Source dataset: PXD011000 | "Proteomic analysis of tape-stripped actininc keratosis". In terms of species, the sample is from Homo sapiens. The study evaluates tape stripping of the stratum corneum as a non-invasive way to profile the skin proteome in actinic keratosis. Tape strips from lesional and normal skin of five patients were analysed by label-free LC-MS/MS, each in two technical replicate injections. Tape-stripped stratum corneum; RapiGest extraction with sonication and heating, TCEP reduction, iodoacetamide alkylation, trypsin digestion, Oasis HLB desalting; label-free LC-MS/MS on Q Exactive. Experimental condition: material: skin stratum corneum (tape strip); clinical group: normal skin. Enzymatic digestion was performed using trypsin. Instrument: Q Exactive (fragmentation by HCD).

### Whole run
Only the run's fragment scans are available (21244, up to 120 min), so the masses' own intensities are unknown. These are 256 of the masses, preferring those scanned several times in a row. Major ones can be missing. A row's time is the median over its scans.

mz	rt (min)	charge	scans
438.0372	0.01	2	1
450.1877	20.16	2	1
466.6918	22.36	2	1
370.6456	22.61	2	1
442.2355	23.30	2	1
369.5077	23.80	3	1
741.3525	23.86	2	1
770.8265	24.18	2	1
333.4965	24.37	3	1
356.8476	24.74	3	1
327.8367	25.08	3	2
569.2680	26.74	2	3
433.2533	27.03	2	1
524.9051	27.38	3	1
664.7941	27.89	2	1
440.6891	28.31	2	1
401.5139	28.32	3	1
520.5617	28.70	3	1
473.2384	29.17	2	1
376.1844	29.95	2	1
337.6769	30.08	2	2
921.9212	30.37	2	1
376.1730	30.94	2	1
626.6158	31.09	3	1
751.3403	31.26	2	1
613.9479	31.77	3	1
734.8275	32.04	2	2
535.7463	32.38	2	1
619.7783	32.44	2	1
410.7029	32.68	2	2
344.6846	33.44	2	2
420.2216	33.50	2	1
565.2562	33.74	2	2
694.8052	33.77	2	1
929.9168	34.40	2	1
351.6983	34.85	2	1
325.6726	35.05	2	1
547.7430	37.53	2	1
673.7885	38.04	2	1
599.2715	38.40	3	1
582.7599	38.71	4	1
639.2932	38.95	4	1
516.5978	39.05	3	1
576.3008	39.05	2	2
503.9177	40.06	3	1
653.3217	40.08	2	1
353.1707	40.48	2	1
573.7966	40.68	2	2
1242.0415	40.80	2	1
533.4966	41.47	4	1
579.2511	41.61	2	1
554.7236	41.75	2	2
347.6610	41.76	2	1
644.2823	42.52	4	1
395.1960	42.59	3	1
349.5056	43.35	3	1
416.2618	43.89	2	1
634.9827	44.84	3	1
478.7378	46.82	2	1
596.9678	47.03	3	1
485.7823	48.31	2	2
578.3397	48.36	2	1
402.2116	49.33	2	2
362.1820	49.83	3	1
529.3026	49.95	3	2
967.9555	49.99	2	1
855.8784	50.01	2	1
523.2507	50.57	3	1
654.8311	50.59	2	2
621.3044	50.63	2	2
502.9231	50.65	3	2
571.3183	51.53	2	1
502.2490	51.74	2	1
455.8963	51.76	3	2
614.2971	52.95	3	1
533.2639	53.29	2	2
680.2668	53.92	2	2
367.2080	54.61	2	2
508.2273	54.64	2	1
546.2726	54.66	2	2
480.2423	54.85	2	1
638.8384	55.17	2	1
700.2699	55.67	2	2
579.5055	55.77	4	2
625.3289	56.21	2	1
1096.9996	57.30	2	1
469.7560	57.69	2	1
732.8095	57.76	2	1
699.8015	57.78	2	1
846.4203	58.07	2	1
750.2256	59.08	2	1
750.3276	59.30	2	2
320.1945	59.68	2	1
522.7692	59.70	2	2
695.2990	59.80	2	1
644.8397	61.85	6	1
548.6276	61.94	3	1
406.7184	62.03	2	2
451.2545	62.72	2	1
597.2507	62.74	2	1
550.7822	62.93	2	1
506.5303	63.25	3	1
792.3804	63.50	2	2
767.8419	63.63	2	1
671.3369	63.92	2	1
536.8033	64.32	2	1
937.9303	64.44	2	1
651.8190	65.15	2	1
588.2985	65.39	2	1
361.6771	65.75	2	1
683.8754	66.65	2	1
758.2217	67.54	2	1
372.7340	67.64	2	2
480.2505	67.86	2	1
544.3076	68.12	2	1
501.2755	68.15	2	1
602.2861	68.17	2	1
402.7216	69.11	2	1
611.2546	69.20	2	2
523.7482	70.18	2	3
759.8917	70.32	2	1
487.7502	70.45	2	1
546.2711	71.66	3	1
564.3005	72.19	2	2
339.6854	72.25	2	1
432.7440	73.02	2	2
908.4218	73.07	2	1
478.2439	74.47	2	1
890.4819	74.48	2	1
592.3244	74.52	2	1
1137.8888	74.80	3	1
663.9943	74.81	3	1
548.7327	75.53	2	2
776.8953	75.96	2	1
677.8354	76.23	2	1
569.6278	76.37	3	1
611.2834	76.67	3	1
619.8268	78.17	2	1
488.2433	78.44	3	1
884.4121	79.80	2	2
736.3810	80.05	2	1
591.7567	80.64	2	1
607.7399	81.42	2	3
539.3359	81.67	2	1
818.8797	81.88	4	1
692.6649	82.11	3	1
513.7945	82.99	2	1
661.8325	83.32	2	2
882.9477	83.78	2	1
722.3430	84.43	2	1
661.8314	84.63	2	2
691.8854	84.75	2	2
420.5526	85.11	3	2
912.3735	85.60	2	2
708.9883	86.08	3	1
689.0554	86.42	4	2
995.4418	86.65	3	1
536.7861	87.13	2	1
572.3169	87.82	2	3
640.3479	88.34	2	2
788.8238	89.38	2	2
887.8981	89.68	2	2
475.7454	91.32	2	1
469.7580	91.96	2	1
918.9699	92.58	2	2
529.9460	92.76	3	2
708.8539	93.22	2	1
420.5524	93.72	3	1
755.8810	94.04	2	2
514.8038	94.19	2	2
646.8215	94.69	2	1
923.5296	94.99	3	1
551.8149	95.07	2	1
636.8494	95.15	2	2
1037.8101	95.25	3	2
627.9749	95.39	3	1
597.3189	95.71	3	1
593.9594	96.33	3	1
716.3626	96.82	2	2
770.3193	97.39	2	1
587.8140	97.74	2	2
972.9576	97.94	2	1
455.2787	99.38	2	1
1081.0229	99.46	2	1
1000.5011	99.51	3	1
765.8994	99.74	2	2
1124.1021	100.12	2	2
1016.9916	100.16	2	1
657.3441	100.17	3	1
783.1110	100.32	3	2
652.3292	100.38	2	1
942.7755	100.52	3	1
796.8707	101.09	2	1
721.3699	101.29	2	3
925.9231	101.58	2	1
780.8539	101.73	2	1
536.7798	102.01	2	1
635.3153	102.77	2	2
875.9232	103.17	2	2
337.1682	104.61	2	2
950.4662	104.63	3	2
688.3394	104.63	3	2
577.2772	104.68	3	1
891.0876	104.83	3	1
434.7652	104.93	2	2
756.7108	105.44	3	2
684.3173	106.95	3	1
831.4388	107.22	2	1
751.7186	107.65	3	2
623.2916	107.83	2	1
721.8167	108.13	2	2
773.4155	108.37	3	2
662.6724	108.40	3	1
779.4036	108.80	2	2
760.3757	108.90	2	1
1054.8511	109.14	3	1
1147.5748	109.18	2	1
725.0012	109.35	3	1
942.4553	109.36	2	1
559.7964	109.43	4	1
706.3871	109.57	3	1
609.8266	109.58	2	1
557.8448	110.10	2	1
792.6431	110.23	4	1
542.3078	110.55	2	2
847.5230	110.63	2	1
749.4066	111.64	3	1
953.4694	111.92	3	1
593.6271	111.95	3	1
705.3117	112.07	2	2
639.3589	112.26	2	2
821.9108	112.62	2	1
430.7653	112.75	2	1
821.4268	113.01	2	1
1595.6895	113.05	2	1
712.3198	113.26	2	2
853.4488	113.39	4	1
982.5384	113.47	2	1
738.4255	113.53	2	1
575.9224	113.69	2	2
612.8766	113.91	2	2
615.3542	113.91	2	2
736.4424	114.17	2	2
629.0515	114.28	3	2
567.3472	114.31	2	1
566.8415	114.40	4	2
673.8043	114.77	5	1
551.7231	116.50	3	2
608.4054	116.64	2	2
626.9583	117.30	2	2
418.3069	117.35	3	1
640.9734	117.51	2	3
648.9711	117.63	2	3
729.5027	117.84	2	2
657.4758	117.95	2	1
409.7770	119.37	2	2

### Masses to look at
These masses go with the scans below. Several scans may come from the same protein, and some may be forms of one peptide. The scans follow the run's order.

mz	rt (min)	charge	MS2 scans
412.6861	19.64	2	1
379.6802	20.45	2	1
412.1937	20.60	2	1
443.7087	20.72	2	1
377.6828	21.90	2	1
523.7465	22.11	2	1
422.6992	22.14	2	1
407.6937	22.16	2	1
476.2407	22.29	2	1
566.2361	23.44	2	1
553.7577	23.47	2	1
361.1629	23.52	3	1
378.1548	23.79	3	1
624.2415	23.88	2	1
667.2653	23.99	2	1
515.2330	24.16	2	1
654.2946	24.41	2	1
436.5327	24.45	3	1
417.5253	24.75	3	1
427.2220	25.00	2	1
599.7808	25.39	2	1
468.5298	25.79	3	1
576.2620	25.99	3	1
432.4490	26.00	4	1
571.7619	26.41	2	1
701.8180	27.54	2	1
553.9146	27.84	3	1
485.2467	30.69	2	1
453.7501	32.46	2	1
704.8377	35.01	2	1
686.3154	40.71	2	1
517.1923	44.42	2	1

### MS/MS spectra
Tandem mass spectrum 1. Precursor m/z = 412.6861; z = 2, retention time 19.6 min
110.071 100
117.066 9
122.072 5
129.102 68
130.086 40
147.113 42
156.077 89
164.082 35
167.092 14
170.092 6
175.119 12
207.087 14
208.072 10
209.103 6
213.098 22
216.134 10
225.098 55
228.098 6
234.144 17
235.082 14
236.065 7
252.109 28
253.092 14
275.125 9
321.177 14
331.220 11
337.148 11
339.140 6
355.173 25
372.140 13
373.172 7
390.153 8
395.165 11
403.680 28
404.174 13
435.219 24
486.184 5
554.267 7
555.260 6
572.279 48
Likeliest peptide: N[Deamidated]HHNSSK - 0.99
Labelled peaks:
immonium H: 110.071
y(1)-H2O: 129.102
a(2): 225.098
y(5): 572.279
y(1): 147.113
y(1)-NH3: 130.086
int. HN: 252.109
precursor-H2O^2: 403.680
y(6)^2: 355.173
y(4): 435.219
y(2): 234.144
b(2)-H2O: 235.082
y(3): 321.177
b(2): 253.092
precursor-NH3^2: 404.174
b(3)-H2O: 372.140
y(2)-H2O: 216.134
int. HH: 275.125
b(3): 390.153
b(2)-NH3: 236.065
y(5)-H2O: 554.267
int. HNS: 339.140
b(4)-H2O: 486.184

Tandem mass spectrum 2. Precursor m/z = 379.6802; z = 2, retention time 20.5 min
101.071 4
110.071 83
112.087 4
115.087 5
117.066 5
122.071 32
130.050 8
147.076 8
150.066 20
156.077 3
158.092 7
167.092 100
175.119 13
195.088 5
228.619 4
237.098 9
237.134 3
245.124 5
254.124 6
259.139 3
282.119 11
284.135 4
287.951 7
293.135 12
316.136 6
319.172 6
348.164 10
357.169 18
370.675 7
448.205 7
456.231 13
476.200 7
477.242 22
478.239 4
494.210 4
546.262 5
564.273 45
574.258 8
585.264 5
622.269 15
Likeliest peptide: H[Carbamidomethyl]SGSASR - 0.40; alternatively [Carbamidomethyl]-HSGSASR - 0.35
Labelled peaks (top candidate):
a(1): 167.092
immonium H: 110.071
y(6): 564.273
y(5): 477.242
y(1): 175.119
b(2): 282.119
precursor-H2O^2: 370.675
y(1)-NH3: 158.092
a(2): 254.124
y(6)-H2O: 546.262
y(2)-NH3: 245.124
immonium R-NH3: 112.087

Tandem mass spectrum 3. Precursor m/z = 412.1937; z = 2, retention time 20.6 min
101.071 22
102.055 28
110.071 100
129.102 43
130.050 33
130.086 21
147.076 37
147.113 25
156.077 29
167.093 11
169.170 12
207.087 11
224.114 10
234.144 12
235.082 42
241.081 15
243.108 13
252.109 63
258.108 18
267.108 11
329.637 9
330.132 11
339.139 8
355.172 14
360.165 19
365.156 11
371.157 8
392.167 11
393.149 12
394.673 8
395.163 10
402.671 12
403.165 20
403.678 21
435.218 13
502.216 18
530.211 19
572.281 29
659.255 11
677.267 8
Relative to scan 1, this peptide measures about 0.98 Da lighter. Shared peaks include scan 1's y(1), y(2), y(4), y(5) and y(6)^2. Shifted by that mass: that scan's b(2) to 252.109.
Likeliest peptide: NHHNSSK - 0.98
Labelled peaks:
immonium H: 110.071
b(2): 252.109
y(1)-H2O: 129.102
b(2)-NH3: 235.082
y(5): 572.281
y(1): 147.113
precursor-NH3^2: 403.678
y(1)-NH3: 130.086
y(6)^2: 355.172
y(4): 435.218
y(2): 234.144
b(6)-H2O^2: 330.132
a(2): 224.114
b(3)-H2O: 371.157
b(6)^2: 339.139

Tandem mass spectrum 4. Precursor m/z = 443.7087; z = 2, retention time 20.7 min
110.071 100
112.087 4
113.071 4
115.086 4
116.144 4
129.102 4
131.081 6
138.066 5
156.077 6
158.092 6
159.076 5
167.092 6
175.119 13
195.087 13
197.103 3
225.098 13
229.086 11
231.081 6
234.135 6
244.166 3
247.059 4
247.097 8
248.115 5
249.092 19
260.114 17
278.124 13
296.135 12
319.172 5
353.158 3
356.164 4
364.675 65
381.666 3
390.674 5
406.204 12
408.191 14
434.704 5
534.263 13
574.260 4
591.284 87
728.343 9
Likeliest peptide: ASHGQSGSR - 0.99
Labelled peaks:
immonium H: 110.071
y(6): 591.284
y(7)^2: 364.675
y(8)^2: 408.191
y(5): 534.263
b(3)-H2O: 278.124
y(1): 175.119
int. HG: 195.087
int. SH: 225.098
b(3): 296.135
y(4): 406.204
y(7): 728.343
a(2): 131.081
int. HG-CO: 167.092
y(1)-NH3: 158.092
precursor-H2O^2: 434.704
b(2): 159.076
y(3): 319.172
y(7)-NH3^2: 356.164
immonium R-NH3: 112.087
y(6)-NH3: 574.260
int. SH-CO: 197.103
b(4): 353.158

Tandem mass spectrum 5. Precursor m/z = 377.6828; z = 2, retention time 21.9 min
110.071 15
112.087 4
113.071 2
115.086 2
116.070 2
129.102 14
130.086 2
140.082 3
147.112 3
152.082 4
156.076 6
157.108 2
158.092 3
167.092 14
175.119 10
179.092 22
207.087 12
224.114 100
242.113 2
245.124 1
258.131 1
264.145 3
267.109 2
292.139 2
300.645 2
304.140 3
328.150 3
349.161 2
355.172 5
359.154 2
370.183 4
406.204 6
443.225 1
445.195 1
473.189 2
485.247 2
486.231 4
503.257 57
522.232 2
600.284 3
Likeliest peptide: [Carbamidomethyl]-GHPGSSR - 0.30; alternatively GH[Carbamidomethyl]PGSSR - 0.10
Labelled peaks (top candidate):
a(2): 224.114
y(5): 503.257
immonium H: 110.071
y(1): 175.119
y(4): 406.204
y(5)-NH3: 486.231
immonium R-NH3: 112.087
y(1)-NH3: 158.092
y(5)-H2O: 485.247
y(1)-H2O: 157.108
int. HPG: 292.139
b(3): 349.161
int. PGS: 242.113
y(2)-NH3: 245.124

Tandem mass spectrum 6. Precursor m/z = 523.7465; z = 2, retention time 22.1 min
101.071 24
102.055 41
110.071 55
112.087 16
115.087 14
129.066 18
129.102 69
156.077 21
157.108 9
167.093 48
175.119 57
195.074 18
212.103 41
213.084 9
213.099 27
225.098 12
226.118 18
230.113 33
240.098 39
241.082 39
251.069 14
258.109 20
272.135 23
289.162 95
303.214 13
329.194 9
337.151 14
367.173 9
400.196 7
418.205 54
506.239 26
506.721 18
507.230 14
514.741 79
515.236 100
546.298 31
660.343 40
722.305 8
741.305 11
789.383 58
Likeliest peptide: QEENKENR - 0.99
Labelled peaks:
precursor-NH3^2: 515.236
y(2): 289.162
precursor-H2O^2: 514.741
y(6): 789.383
y(1): 175.119
y(3): 418.205
immonium E: 102.055
y(5): 660.343
b(2)-NH3: 241.082
b(2)-H2O: 240.098
a(2): 230.113
y(4): 546.298
a(1): 101.071
y(2)-NH3: 272.135
b(2): 258.109
immonium R-NH3: 112.087
b(6)-NH3: 741.305
y(1)-H2O: 157.108
y(3)-H2O: 400.196

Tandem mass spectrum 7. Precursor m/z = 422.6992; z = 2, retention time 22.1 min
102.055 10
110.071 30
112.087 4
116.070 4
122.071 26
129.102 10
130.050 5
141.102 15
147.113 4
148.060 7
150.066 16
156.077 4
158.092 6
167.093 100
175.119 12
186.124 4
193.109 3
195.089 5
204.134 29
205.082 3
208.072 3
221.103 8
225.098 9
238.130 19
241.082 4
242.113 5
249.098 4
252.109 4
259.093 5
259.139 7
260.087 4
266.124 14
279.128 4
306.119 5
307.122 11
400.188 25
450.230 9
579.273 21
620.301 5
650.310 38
Likeliest peptide: H[Carbamidomethyl]AETSSR - 0.45; alternatively [Carbamidomethyl]-HAETSSR - 0.45
Labelled peaks (top candidate):
a(1): 167.093
y(6): 650.310
immonium H: 110.071
y(5): 579.273
a(2): 238.130
b(2): 266.124
y(1): 175.119
immonium E: 102.055
y(4): 450.230
y(1)-NH3: 158.092
immonium R-NH3: 112.087

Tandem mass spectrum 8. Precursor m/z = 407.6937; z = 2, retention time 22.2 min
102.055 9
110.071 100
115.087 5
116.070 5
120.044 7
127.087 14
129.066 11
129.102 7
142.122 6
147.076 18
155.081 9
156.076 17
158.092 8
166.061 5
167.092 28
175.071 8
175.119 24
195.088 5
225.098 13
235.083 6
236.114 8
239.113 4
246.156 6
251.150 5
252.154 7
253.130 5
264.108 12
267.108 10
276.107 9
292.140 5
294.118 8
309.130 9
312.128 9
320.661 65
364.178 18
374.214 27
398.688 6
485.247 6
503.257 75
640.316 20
Likeliest peptide: SSHEQAR - 0.99
Labelled peaks:
immonium H: 110.071
y(4): 503.257
y(5)^2: 320.661
y(3): 374.214
y(1): 175.119
y(5): 640.316
y(6)^2: 364.178
a(2): 147.076
int. SH: 225.098
int. HE: 267.108
b(3): 312.128
immonium E: 102.055
b(3)-H2O: 294.118
y(1)-NH3: 158.092
b(2): 175.071
y(4)-H2O: 485.247
precursor-H2O^2: 398.688
y(2): 246.156
int. HE-CO: 239.113

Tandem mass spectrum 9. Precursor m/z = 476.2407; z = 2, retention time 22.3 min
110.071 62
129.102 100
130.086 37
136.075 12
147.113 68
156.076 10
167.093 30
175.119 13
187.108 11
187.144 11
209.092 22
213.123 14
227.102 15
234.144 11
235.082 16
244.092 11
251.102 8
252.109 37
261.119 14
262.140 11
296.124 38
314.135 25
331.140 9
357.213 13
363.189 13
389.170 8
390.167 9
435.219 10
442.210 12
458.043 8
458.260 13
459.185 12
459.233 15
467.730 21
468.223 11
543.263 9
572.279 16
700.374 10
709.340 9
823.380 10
Compared with scan 3, this peptide measures about 128.09 Da heavier. Recurring here: that scan's y(1), y(2), y(4) and y(5).
Likeliest peptide: KNHHNSSK - 0.99
Labelled peaks:
y(1)-H2O: 129.102
y(1): 147.113
immonium H: 110.071
y(1)-NH3: 130.086
precursor-NH3^2: 467.730
y(5): 572.279
y(2): 234.144
y(4): 435.219
y(7): 823.380
y(6): 709.340
int. NHH: 389.170

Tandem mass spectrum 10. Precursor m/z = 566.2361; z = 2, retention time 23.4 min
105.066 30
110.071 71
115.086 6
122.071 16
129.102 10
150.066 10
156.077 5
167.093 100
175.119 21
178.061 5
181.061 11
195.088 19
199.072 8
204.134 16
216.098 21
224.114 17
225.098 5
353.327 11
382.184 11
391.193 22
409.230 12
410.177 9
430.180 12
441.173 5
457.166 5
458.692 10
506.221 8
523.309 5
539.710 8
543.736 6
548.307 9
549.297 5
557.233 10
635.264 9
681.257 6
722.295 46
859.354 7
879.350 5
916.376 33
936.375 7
Likeliest peptide: SQGHSEDSER - 0.99
Labelled peaks:
int. GH-CO: 167.093
immonium H: 110.071
y(6): 722.295
y(8): 916.376
y(3): 391.193
b(2): 216.098
y(1): 175.119
int. GH: 195.088
y(7)^2: 430.180
a(4): 382.184
precursor-H2O^2: 557.233
y(8)^2: 458.692
y(5): 635.264
b(4): 410.177
y(4): 506.221
b(2)-NH3: 199.072
y(7): 859.354
int. HS: 225.098

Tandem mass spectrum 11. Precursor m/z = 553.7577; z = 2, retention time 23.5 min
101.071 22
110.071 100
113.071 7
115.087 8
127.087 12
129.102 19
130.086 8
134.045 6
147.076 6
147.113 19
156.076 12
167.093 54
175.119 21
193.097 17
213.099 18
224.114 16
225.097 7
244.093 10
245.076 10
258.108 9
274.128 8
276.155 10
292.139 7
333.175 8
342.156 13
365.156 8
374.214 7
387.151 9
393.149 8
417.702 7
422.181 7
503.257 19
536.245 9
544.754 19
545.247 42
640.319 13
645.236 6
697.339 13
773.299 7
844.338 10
Likeliest peptide: QGSHH[Carbamidomethyl]EQAR - 0.65; alternatively QGSH[Carbamidomethyl]HEQAR - 0.10
Labelled peaks (top candidate):
immonium H: 110.071
precursor-NH3^2: 545.247
a(1): 101.071
y(1): 175.119
y(4): 503.257
precursor-H2O^2: 544.754
y(5): 697.339
b(7)-NH3: 844.338
int. EQ: 258.108
b(4)-NH3: 393.149
int. SH: 225.097
y(6)^2: 417.702
y(3): 374.214
b(7)-H2O^2: 422.181

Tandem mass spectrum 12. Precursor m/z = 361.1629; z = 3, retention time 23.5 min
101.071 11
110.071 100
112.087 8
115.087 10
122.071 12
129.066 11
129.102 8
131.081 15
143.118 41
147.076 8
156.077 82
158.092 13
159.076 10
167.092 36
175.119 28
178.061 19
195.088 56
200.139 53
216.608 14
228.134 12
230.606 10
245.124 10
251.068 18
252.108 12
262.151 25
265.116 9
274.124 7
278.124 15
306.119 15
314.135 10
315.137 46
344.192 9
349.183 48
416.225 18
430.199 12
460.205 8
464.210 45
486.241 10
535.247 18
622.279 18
Likeliest peptide: AGHGHSADSSR - 0.99
Labelled peaks:
immonium H: 110.071
y(3): 349.183
y(4): 464.210
y(1): 175.119
y(2): 262.151
y(5): 535.247
y(6): 622.279
y(1)-NH3: 158.092
int. GHG: 252.108
a(2): 101.071
b(2): 129.066
b(5)^2: 230.606
y(2)-NH3: 245.124
b(6)-H2O^2: 265.116
b(5): 460.205
immonium R-NH3: 112.087
b(6)^2: 274.124

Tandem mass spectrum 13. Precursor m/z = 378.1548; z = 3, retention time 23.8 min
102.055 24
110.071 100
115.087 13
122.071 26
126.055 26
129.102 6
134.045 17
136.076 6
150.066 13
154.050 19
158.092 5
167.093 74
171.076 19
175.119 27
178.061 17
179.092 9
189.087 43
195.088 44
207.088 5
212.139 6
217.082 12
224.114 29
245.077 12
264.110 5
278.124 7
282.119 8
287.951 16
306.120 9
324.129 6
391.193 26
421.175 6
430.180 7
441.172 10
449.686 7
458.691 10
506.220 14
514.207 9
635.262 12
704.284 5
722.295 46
Likeliest peptide: SEGHSEDSER - 0.99
Labelled peaks:
immonium H: 110.071
int. GH-CO: 167.093
y(6): 722.295
int. GH: 195.088
a(2): 189.087
y(1): 175.119
y(3): 391.193
immonium E: 102.055
y(4): 506.220
b(2): 217.082
int. ED: 245.077
y(5): 635.262
y(8)^2: 458.691
y(9)-H2O^2: 514.207
int. EGH-H2O: 306.120
int. GHS: 282.119
y(7)^2: 430.180
y(8)-H2O^2: 449.686
y(7)-H2O^2: 421.175
int. EGH: 324.129
y(6)-H2O: 704.284
int. GHS-H2O: 264.110
y(1)-NH3: 158.092

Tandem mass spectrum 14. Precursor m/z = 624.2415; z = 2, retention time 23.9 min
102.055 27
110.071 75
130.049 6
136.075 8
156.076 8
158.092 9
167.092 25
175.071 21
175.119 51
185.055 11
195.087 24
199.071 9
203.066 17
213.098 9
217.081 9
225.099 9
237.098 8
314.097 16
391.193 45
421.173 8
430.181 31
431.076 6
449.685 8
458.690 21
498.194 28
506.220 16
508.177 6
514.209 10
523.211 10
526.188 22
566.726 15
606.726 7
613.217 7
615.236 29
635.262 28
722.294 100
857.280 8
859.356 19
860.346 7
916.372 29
Compared with scan 13, this peptide measures about 115.03 Da heavier. Shared peaks include that scan's y(1), y(3), y(4), y(5), y(6), y(7)^2 and y(8)^2.
Likeliest peptide: DSEGHSEDSER - 0.99
Labelled peaks:
y(6): 722.294
immonium H: 110.071
y(1): 175.119
y(3): 391.193
y(7)^2: 430.181
precursor-H2O^2: 615.236
y(8): 916.372
a(5): 498.194
y(5): 635.262
immonium E: 102.055
int. GH-CO: 167.092
int. GH: 195.087
b(5): 526.188
y(8)^2: 458.690
a(2): 175.071
y(7): 859.356
b(2): 203.066
y(4): 506.220
b(3)-H2O: 314.097
y(10)^2: 566.726
b(2)-H2O: 185.055
y(9)-H2O^2: 514.209
y(9)^2: 523.211
int. SE-H2O: 199.071
int. HS: 225.099
y(1)-NH3: 158.092
int. SE: 217.081
b(8): 857.280
y(8)-H2O^2: 449.685
y(7)-H2O^2: 421.173
b(6): 613.217
b(5)-H2O: 508.177

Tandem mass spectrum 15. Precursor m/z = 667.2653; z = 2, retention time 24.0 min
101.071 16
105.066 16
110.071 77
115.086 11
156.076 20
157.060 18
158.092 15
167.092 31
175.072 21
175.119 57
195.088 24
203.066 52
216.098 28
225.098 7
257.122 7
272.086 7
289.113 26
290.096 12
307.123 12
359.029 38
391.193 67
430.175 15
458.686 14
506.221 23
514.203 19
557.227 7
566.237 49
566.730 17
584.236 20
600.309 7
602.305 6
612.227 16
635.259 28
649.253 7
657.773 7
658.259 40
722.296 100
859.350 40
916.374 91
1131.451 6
Compared with scan 10, this peptide measures about 202.06 Da heavier. The peaks in common include scan 10's y(3), y(4), y(5), y(6), y(7), y(7)^2, y(8) and y(8)^2. Shifted by that mass: that scan's b(4) to 612.227 (b(6) here).
Likeliest peptide: SDSQGHSEDSER - 0.99
Labelled peaks:
y(6): 722.296
y(8): 916.374
immonium H: 110.071
y(3): 391.193
y(1): 175.119
b(2): 203.066
y(10)^2: 566.237
y(7): 859.350
precursor-H2O^2: 658.259
int. GH-CO: 167.092
y(5): 635.259
int. SQ: 216.098
int. GH: 195.088
y(4): 506.221
a(2): 175.072
a(6): 584.236
y(9)-NH3^2: 514.203
b(6): 612.227
immonium Q: 101.071
y(7)^2: 430.175
y(1)-NH3: 158.092
y(8)^2: 458.686
b(3): 290.096
int. HS: 225.098
b(3)-H2O: 272.086
y(10)-H2O^2: 557.227
y(10): 1131.451

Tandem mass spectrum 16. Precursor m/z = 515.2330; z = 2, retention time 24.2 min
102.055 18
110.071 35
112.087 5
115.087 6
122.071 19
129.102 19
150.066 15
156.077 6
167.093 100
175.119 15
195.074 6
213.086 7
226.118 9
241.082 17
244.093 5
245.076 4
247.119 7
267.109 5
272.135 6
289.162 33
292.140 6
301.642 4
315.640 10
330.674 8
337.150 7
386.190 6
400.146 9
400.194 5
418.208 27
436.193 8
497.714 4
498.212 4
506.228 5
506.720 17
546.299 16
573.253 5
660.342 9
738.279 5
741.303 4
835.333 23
Against scan 6, the neutral mass is about 17.03 Da lighter. Shared peaks include that scan's y(1), y(2), y(3), y(4) and y(5). Shifted by that mass: that scan's b(2) to 241.082.
Likeliest peptide: [Gln->pyro-Glu]-QEENKENR - 0.99
Labelled peaks:
y(2): 289.162
y(3): 418.208
immonium E: 102.055
b(2): 241.082
precursor-NH3^2: 506.720
y(4): 546.299
y(1): 175.119
y(5): 660.342
y(5)^2: 330.674
a(2): 213.086
y(6)-H2O^2: 386.190
y(2)-NH3: 272.135
precursor-H2O^2: 506.228
immonium R-NH3: 112.087
y(3)-H2O: 400.194
b(6): 741.303

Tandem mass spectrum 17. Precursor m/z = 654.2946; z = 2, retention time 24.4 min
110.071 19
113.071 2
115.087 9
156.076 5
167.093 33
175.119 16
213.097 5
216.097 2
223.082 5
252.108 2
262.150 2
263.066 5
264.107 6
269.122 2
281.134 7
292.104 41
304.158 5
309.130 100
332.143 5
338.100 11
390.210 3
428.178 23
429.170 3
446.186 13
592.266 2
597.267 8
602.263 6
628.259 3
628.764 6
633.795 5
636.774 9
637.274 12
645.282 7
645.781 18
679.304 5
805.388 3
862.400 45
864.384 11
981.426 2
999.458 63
Likeliest peptide: NH[Carbamidomethyl]HGSAQEQSR - 0.85; alternatively [Carbamidomethyl]-NHHGSAQEQSR - 0.05
Labelled peaks (top candidate):
b(2): 309.130
y(9): 999.458
y(8): 862.400
b(2)-NH3: 292.104
b(3)-H2O: 428.178
immonium H: 110.071
precursor-NH3^2: 645.781
y(1): 175.119
b(3): 446.186
y(10)^2: 597.267
a(2): 281.134
precursor-H2O^2: 645.282
int. H[Carbamidomethyl]H: 332.143
y(7): 805.388
y(3): 390.210
b(3)-NH3: 429.170
int. QS: 216.097
y(2): 262.150

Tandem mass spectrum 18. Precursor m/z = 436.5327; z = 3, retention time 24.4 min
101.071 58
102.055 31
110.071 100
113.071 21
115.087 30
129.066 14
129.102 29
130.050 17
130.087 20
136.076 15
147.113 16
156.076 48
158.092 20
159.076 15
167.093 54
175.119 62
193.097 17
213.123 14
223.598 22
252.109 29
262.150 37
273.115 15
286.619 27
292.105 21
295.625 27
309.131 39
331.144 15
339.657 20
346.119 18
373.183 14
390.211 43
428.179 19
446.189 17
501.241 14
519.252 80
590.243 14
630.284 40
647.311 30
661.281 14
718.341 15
The same neutral mass as scan 17, in a different charge state and at about the same time. A modification may sit on another residue here, which would move the fragments between the two sites. Shared peaks include scan 17's b(2), b(3), y(1), y(2) and y(3).
Likeliest peptide: [Carbamidomethyl]-NHHGSAQEQSR - 0.75
Labelled peaks:
immonium H: 110.071
y(4): 519.252
y(1): 175.119
immonium Q: 101.071
y(3): 390.211
y(5)-NH3: 630.284
b(2): 309.131
y(2): 262.150
immonium E: 102.055
y(5): 647.311
b(4)^2: 252.109
b(5)-H2O^2: 286.619
b(5)^2: 295.625
b(3)^2: 223.598
b(2)-NH3: 292.105
y(1)-NH3: 158.092
b(3)-H2O: 428.179
b(3): 446.189
y(6): 718.341
int. SA: 159.076
b(6)^2: 331.144
b(6): 661.281
y(3)-NH3: 373.183
y(4)-H2O: 501.241
b(5): 590.243

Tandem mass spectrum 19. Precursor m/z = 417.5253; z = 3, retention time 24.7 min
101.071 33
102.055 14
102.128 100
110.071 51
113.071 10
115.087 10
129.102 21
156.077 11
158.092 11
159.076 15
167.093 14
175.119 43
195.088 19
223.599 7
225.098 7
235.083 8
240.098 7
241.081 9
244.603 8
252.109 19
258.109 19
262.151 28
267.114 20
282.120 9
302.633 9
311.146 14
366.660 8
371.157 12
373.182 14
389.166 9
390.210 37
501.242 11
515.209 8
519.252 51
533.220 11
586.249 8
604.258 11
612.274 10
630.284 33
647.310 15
Compared with scan 17, the neutral mass is about 57.02 Da lighter. Recurring here: scan 17's y(1), y(2) and y(3). Shifted by that mass: scan 17's b(2) to 252.109, b(3) to 389.166.
Likeliest peptide: NHHGSAQEQSR - 0.99
Labelled peaks:
immonium H: 110.071
y(4): 519.252
y(1): 175.119
y(3): 390.210
immonium Q: 101.071
y(5)-NH3: 630.284
y(2): 262.151
b(5)^2: 267.114
b(5)-H2O^2: 258.109
b(3)^2: 195.088
b(2): 252.109
int. SA: 159.076
y(5): 647.310
y(3)-NH3: 373.182
immonium E: 102.055
b(3)-H2O: 371.157
y(4)-H2O: 501.242
b(5): 533.220
y(1)-NH3: 158.092
b(6): 604.258
b(6)^2: 302.633
b(3): 389.166
int. HGS: 282.120
b(5)-H2O: 515.209
b(7)^2: 366.660
b(6)-H2O: 586.249
b(2)-NH3: 235.083
b(4)^2: 223.599

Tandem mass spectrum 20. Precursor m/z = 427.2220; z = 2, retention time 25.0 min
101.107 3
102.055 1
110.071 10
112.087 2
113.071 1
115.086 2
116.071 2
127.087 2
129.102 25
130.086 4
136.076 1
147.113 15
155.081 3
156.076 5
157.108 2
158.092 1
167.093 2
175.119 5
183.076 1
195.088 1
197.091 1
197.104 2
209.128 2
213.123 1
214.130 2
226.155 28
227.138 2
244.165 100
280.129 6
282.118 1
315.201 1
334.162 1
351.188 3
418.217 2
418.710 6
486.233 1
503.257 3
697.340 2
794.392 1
Likeliest peptide: RGHPGSSR - 0.75
Labelled peaks:
immonium H: 110.071
precursor-NH3^2: 418.710
y(1): 175.119
y(5): 503.257
b(3): 351.188
immonium R-NH3: 112.087
b(2): 214.130
y(7): 697.340
b(2)-NH3: 197.104
precursor-H2O^2: 418.217
y(1)-H2O: 157.108
y(1)-NH3: 158.092
y(5)-NH3: 486.233
b(3)-NH3: 334.162

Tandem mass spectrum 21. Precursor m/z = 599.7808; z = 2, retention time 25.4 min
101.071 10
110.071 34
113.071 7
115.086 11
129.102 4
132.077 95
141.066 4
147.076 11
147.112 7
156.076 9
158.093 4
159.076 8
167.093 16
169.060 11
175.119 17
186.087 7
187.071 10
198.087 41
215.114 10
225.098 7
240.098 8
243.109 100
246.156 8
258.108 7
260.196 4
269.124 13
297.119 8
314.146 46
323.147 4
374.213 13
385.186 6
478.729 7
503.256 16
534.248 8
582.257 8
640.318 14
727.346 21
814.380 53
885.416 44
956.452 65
Compared with scan 8, this peptide measures about 384.17 Da heavier. Recurring here: scan 8's y(1), y(2), y(3), y(4) and y(5).
Likeliest peptide: [Carbamidomethyl]-GQAASSHEQAR - 0.70
Labelled peaks:
b(2): 243.109
y(9): 956.452
y(7): 814.380
b(3): 314.146
y(8): 885.416
immonium H: 110.071
y(6): 727.346
y(1): 175.119
y(4): 503.256
y(5): 640.318
y(3): 374.213
a(2): 215.114
immonium Q: 101.071
y(2): 246.156
int. AS: 159.076
y(10)-NH3^2: 534.248
b(3)-NH3: 297.119
int. EQ-H2O: 240.098
y(9)^2: 478.729
b(2)-H2O: 225.098
int. EQ: 258.108
b(4): 385.186
y(1)-NH3: 158.093
int. AS-H2O: 141.066

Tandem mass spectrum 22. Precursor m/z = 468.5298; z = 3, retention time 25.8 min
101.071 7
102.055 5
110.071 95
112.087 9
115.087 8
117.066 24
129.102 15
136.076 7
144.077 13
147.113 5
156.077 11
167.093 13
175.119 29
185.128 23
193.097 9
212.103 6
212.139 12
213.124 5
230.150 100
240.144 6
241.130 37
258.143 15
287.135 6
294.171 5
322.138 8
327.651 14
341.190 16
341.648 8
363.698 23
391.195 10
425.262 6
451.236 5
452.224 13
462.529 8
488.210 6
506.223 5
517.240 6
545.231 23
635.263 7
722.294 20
Against scan 14, the neutral mass is about 156.10 Da heavier. Shared peaks include that scan's y(1), y(3), y(4), y(5) and y(6).
Likeliest peptide: RDSEGHSEDSER - 0.99
Labelled peaks:
immonium H: 110.071
y(1): 175.119
b(5): 545.231
y(6): 722.294
y(3): 391.195
immonium R-NH3: 112.087
precursor-H2O^3: 462.529
b(6)^2: 341.648
y(5): 635.263
y(2)-NH3: 287.135
a(5): 517.240
b(4): 488.210
y(4): 506.223
immonium E: 102.055

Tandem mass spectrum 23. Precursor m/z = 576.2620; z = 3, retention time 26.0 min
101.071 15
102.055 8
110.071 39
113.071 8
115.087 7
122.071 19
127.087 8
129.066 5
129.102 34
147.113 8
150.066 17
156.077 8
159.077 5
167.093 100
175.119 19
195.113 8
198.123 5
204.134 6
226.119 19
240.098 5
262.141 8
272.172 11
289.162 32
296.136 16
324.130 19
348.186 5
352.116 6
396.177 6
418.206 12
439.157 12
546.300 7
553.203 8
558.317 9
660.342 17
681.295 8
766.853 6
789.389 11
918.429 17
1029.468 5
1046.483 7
Against scan 6, this peptide measures about 680.29 Da heavier. Recurring here: that scan's y(1), y(2), y(3), y(4), y(5) and y(6).
Likeliest peptide: [Carbamidomethyl]-HEDNKQEENKENR - 0.60; alternatively H[Carbamidomethyl]EDNKQEENKENR - 0.30
Labelled peaks (top candidate):
a(1): 167.093
immonium H: 110.071
y(2): 289.162
y(1): 175.119
b(2): 324.130
y(5): 660.342
y(7): 918.429
a(2): 296.136
immonium Q: 101.071
y(3): 418.206
b(3): 439.157
y(6): 789.389
immonium E: 102.055
b(4): 553.203
b(5): 681.295
y(4): 546.300
y(8): 1046.483
y(12)^2: 766.853
b(6)-H2O^2: 396.177
y(8)-NH3: 1029.468

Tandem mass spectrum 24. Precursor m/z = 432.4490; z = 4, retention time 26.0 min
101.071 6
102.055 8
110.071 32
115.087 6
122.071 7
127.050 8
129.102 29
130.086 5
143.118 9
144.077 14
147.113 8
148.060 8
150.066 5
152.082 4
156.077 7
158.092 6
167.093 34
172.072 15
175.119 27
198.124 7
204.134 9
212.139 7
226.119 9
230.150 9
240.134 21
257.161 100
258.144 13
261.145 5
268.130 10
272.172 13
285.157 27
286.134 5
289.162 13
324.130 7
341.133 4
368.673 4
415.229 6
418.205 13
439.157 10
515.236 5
Likeliest peptide: [Carbamidomethyl]-HEDNKQEENKENR - 0.25; alternatively H[Carbamidomethyl]EDNKQEENKENR - 0.10
Labelled peaks (top candidate):
a(1): 167.093
immonium H: 110.071
y(1): 175.119
y(2): 289.162
y(3): 418.205
b(3): 439.157
immonium E: 102.055
b(2): 324.130
immonium Q: 101.071
y(1)-NH3: 158.092
y(8)-NH3^2: 515.236

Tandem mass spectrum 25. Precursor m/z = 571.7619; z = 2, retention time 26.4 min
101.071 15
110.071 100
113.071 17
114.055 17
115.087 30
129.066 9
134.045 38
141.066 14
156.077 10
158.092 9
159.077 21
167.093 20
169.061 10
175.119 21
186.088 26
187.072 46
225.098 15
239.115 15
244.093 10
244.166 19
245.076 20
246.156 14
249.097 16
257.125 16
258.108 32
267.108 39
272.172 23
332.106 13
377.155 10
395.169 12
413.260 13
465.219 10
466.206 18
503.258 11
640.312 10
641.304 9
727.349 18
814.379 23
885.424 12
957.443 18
Against scan 8, the neutral mass is about 328.14 Da heavier. Shared peaks include scan 8's y(1), y(2), y(4) and y(5).
Likeliest peptide: GQ[Deamidated]AASSHEQAR - 0.60
Labelled peaks:
immonium H: 110.071
b(2): 187.072
int. HE: 267.108
b(3): 258.108
y(7): 814.379
a(2): 159.077
y(1): 175.119
y(6): 727.349
int. HEQA: 466.206
int. HE-H2O: 249.097
int. SH: 225.098
immonium Q: 101.071
int. HE-CO: 239.115
y(2): 246.156
y(8): 885.424
int. HEQ: 395.169
y(4): 503.258
b(2)-H2O: 169.061
int. HEQ-H2O: 377.155
y(5): 640.312
y(1)-NH3: 158.092

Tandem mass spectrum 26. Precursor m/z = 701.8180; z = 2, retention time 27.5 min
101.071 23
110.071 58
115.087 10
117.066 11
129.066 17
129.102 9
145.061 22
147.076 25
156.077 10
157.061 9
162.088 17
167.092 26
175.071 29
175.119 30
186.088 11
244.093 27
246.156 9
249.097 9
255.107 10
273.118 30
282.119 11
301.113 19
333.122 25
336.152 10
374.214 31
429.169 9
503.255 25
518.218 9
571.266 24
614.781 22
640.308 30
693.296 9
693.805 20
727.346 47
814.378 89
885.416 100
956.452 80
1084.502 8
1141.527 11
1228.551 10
Relative to scan 8, the neutral mass is about 588.25 Da heavier. Recurring here: that scan's b(2), y(1), y(2), y(3), y(4) and y(5). Moved by the same mass, divided by the ion's charge: that scan's y(5)^2 to 614.781 (y(12)^2 here).
Likeliest peptide: SSSGQAASSHEQAR - 0.99
Labelled peaks:
y(8): 885.416
y(7): 814.378
y(9): 956.452
immonium H: 110.071
y(6): 727.346
y(3): 374.214
int. SGQ: 273.118
y(1): 175.119
y(5): 640.308
b(2): 175.071
b(3)-H2O: 244.093
a(2): 147.076
y(4): 503.255
y(11)^2: 571.266
immonium Q: 101.071
y(12)^2: 614.781
int. SG: 145.061
b(4)-H2O: 301.113
int. SG-CO: 117.066
int. GQ: 186.088
y(11): 1141.527
y(12): 1228.551
int. SGQ-H2O: 255.107
b(6): 518.218
y(2): 246.156
b(2)-H2O: 157.061
precursor-NH3^2: 693.296
b(5)-H2O: 429.169
y(10): 1084.502

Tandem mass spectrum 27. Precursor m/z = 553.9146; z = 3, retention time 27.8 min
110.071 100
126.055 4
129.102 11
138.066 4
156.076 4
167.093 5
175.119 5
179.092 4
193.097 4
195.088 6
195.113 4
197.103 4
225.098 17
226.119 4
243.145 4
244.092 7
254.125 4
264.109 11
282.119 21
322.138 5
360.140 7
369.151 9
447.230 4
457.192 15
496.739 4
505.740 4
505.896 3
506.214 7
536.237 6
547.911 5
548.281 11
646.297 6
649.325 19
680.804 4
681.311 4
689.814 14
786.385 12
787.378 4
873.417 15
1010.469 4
Likeliest peptide: SGHSGSHHSHTTSQGR - 0.99
Labelled peaks:
immonium H: 110.071
b(3): 282.119
y(6): 649.325
int. HS: 225.098
y(8): 873.417
y(13)^2: 689.814
y(7): 786.385
b(3)-H2O: 264.109
y(5): 548.281
b(4): 369.151
b(10)^2: 506.214
y(12)^2: 646.297
int. GH: 195.088
precursor-H2O^3: 547.911
y(1): 175.119
int. GH-CO: 167.093
y(13)-H2O^2 isotope: 681.311
a(3): 254.125
y(4): 447.230
y(13)-H2O^2: 680.804
y(9)^2: 505.740
y(9): 1010.469
y(9)-H2O^2: 496.739
int. HS-CO: 197.103
y(14)^3: 505.896

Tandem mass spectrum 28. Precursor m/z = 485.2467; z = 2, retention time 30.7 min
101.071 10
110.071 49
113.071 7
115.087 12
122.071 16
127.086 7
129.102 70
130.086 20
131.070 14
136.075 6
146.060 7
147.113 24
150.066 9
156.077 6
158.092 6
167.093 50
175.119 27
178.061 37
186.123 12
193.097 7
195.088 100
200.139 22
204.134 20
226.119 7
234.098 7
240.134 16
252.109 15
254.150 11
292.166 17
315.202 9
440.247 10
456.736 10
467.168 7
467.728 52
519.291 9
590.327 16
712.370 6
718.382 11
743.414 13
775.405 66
Likeliest peptide: GHGQASSAVR - 0.99
Labelled peaks:
b(2): 195.088
y(8): 775.405
a(2): 167.093
immonium H: 110.071
y(1): 175.119
y(6): 590.327
b(3): 252.109
y(7): 718.382
immonium Q: 101.071
y(9)^2: 456.736
y(5): 519.291
b(3)-H2O: 234.098
y(1)-NH3: 158.092

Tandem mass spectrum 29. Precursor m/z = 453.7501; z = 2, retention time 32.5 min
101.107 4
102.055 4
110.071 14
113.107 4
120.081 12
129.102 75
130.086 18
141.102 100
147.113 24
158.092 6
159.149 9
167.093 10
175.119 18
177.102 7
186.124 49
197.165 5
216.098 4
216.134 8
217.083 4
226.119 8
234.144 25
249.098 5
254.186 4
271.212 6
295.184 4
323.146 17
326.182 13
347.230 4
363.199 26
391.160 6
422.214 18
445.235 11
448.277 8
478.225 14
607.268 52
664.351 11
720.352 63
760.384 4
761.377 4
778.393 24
Likeliest peptide: KNTDTLSK - 0.99
Labelled peaks:
y(1)-H2O: 129.102
y(2): 234.144
y(1): 147.113
y(7): 778.393
y(1)-NH3: 130.086
b(3)-H2O: 326.182
y(6): 664.351
precursor-NH3^2: 445.235
b(2)-NH3: 226.119
y(4): 448.277
y(2)-H2O: 216.134
y(3): 347.230
b(7): 760.384
a(1): 101.107

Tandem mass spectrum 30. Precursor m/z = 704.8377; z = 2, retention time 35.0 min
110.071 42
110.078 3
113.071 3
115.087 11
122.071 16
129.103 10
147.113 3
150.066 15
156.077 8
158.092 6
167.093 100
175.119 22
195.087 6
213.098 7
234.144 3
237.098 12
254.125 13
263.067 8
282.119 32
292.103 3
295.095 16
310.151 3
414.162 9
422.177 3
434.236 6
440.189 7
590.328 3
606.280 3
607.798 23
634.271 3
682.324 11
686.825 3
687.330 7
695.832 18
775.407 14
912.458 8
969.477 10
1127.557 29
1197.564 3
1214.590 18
Relative to scan 28, the neutral mass is about 439.18 Da heavier. The peaks in common include that scan's y(1), y(6) and y(8). Shifted by that mass: scan 28's b(2) to 634.271 (b(6) here).
Likeliest peptide: [Carbamidomethyl]-HSGTGHGQASSAVR - 0.50; alternatively H[Carbamidomethyl]SGTGHGQASSAVR - 0.40
Labelled peaks (top candidate):
a(1): 167.093
immonium H: 110.071
b(2): 282.119
y(12): 1127.557
y(13)^2: 607.798
y(1): 175.119
y(13): 1214.590
precursor-H2O^2: 695.832
y(8): 775.407
a(2): 254.125
y(10): 969.477
y(9): 912.458
b(4): 440.189
b(1): 195.087
y(1)-NH3: 158.092
b(6): 634.271
y(13)-NH3: 1197.564
y(6): 590.328
b(4)-H2O: 422.177

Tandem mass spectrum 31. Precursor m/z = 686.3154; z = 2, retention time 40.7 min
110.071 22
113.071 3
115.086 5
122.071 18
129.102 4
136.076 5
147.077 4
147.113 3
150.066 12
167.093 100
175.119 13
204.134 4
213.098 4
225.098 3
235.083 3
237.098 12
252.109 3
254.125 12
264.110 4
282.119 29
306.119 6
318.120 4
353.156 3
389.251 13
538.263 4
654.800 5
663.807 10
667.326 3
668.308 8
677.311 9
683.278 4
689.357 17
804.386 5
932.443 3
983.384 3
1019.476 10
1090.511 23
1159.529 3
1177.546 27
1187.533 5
Likeliest peptide: H[Carbamidomethyl]SASQDGQDTIR - 0.60; alternatively [Carbamidomethyl]-HSASQDGQDTIR - 0.30
Labelled peaks (top candidate):
a(1): 167.093
b(2): 282.119
y(11): 1177.546
y(10): 1090.511
immonium H: 110.071
y(6): 689.357
y(1): 175.119
y(3): 389.251
a(2): 254.125
y(9): 1019.476
precursor-H2O^2: 677.311
y(7): 804.386
b(2)-H2O: 264.110
b(6): 683.278
b(3): 353.156
y(11)-H2O: 1159.529
y(8): 932.443
b(9): 983.384

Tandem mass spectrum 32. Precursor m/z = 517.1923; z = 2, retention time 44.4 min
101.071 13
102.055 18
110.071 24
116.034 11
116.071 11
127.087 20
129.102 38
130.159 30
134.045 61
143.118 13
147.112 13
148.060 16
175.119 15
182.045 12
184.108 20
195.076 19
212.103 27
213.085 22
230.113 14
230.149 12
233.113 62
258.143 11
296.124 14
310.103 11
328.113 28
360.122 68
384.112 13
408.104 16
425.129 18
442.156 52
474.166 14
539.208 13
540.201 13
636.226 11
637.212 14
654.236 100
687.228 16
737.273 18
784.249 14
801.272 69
Likeliest peptide: NPDDPDM[Oxidation]VD - 0.99
Labelled peaks:
b(6): 654.236
b(7): 801.272
int. PDM[Oxidation]: 360.122
y(2): 233.113
y(1): 134.045
b(4): 442.156
int. PDD: 328.113
b(2): 212.103
int. PD: 213.085
a(2): 184.108
b(2)-NH3: 195.076
b(4)-NH3: 425.129
b(7)-CH4SO: 737.273
int. PDDPDM[Oxidation]: 687.228
b(6)-NH3: 637.212
b(7)-NH3: 784.249
b(5): 539.208
y(1)-H2O: 116.034
b(6)-H2O: 636.226
b(3)-NH3: 310.103

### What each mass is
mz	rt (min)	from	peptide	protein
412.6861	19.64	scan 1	N[Deamidated]HHNSSK	FLG
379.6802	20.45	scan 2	H[Carbamidomethyl]SGSASR (only a guess)	FLG, if the peptide is right
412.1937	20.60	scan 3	NHHNSSK	FLG
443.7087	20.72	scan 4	ASHGQSGSR	FLG
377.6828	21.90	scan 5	[Carbamidomethyl]-GHPGSSR (only a guess)	FLG, if the peptide is right
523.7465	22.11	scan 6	QEENKENR	FLG
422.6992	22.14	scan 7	H[Carbamidomethyl]AETSSR (site uncertain)	FLG
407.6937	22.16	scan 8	SSHEQAR	FLG
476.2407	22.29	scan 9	KNHHNSSK	FLG
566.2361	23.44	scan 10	SQGHSEDSER	FLG
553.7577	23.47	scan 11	QGSHH[Carbamidomethyl]EQAR (uncertain)	FLG, if the peptide is right
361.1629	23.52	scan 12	AGHGHSADSSR	FLG
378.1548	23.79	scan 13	SEGHSEDSER	FLG
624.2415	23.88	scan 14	DSEGHSEDSER	FLG
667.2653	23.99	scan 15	SDSQGHSEDSER	FLG
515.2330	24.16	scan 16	[Gln->pyro-Glu]-QEENKENR	FLG
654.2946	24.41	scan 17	NH[Carbamidomethyl]HGSAQEQSR (site uncertain)	FLG
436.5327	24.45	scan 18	[Carbamidomethyl]-NHHGSAQEQSR (uncertain)	FLG, if the peptide is right
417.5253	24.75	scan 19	NHHGSAQEQSR	FLG
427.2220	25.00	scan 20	RGHPGSSR (uncertain)	FLG, if the peptide is right
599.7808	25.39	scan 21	[Carbamidomethyl]-GQAASSHEQAR (uncertain)	FLG, if the peptide is right
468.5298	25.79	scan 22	RDSEGHSEDSER	FLG
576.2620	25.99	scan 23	[Carbamidomethyl]-HEDNKQEENKENR (site uncertain)	FLG
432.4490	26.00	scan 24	[Carbamidomethyl]-HEDNKQEENKENR (only a guess)	FLG, if the peptide is right
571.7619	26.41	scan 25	GQ[Deamidated]AASSHEQAR (uncertain)	FLG, if the peptide is right
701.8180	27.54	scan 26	SSSGQAASSHEQAR	FLG
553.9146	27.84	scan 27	SGHSGSHHSHTTSQGR	FLG
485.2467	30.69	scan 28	GHGQASSAVR	FLG
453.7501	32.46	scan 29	KNTDTLSK	FLG
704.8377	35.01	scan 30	[Carbamidomethyl]-HSGTGHGQASSAVR (site uncertain)	FLG
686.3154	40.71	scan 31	H[Carbamidomethyl]SASQDGQDTIR (site uncertain)	FLG
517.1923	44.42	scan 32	NPDDPDM[Oxidation]VD	FLG

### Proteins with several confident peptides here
- Scans 1, 3, 4, 6, 7, 8, 9, 10, 12, 13, 14, 15, 16, 17, 19, 22, 23, 26, 27, 28, 29, 30, 31 and 32: 21 peptides of Filaggrin (FLG, P20930). These scans cover residues 23-30, 47-55, 110-122, 175-182, 301-312, 360-366, 371-377, 539-554, 557-565, 625-636, 644-654, 668-678, 688-701, 722-735 and 831-842 of its 4061 residues. Scans 2, 5, 11, 18, 20, 21, 24 and 25 may belong here too.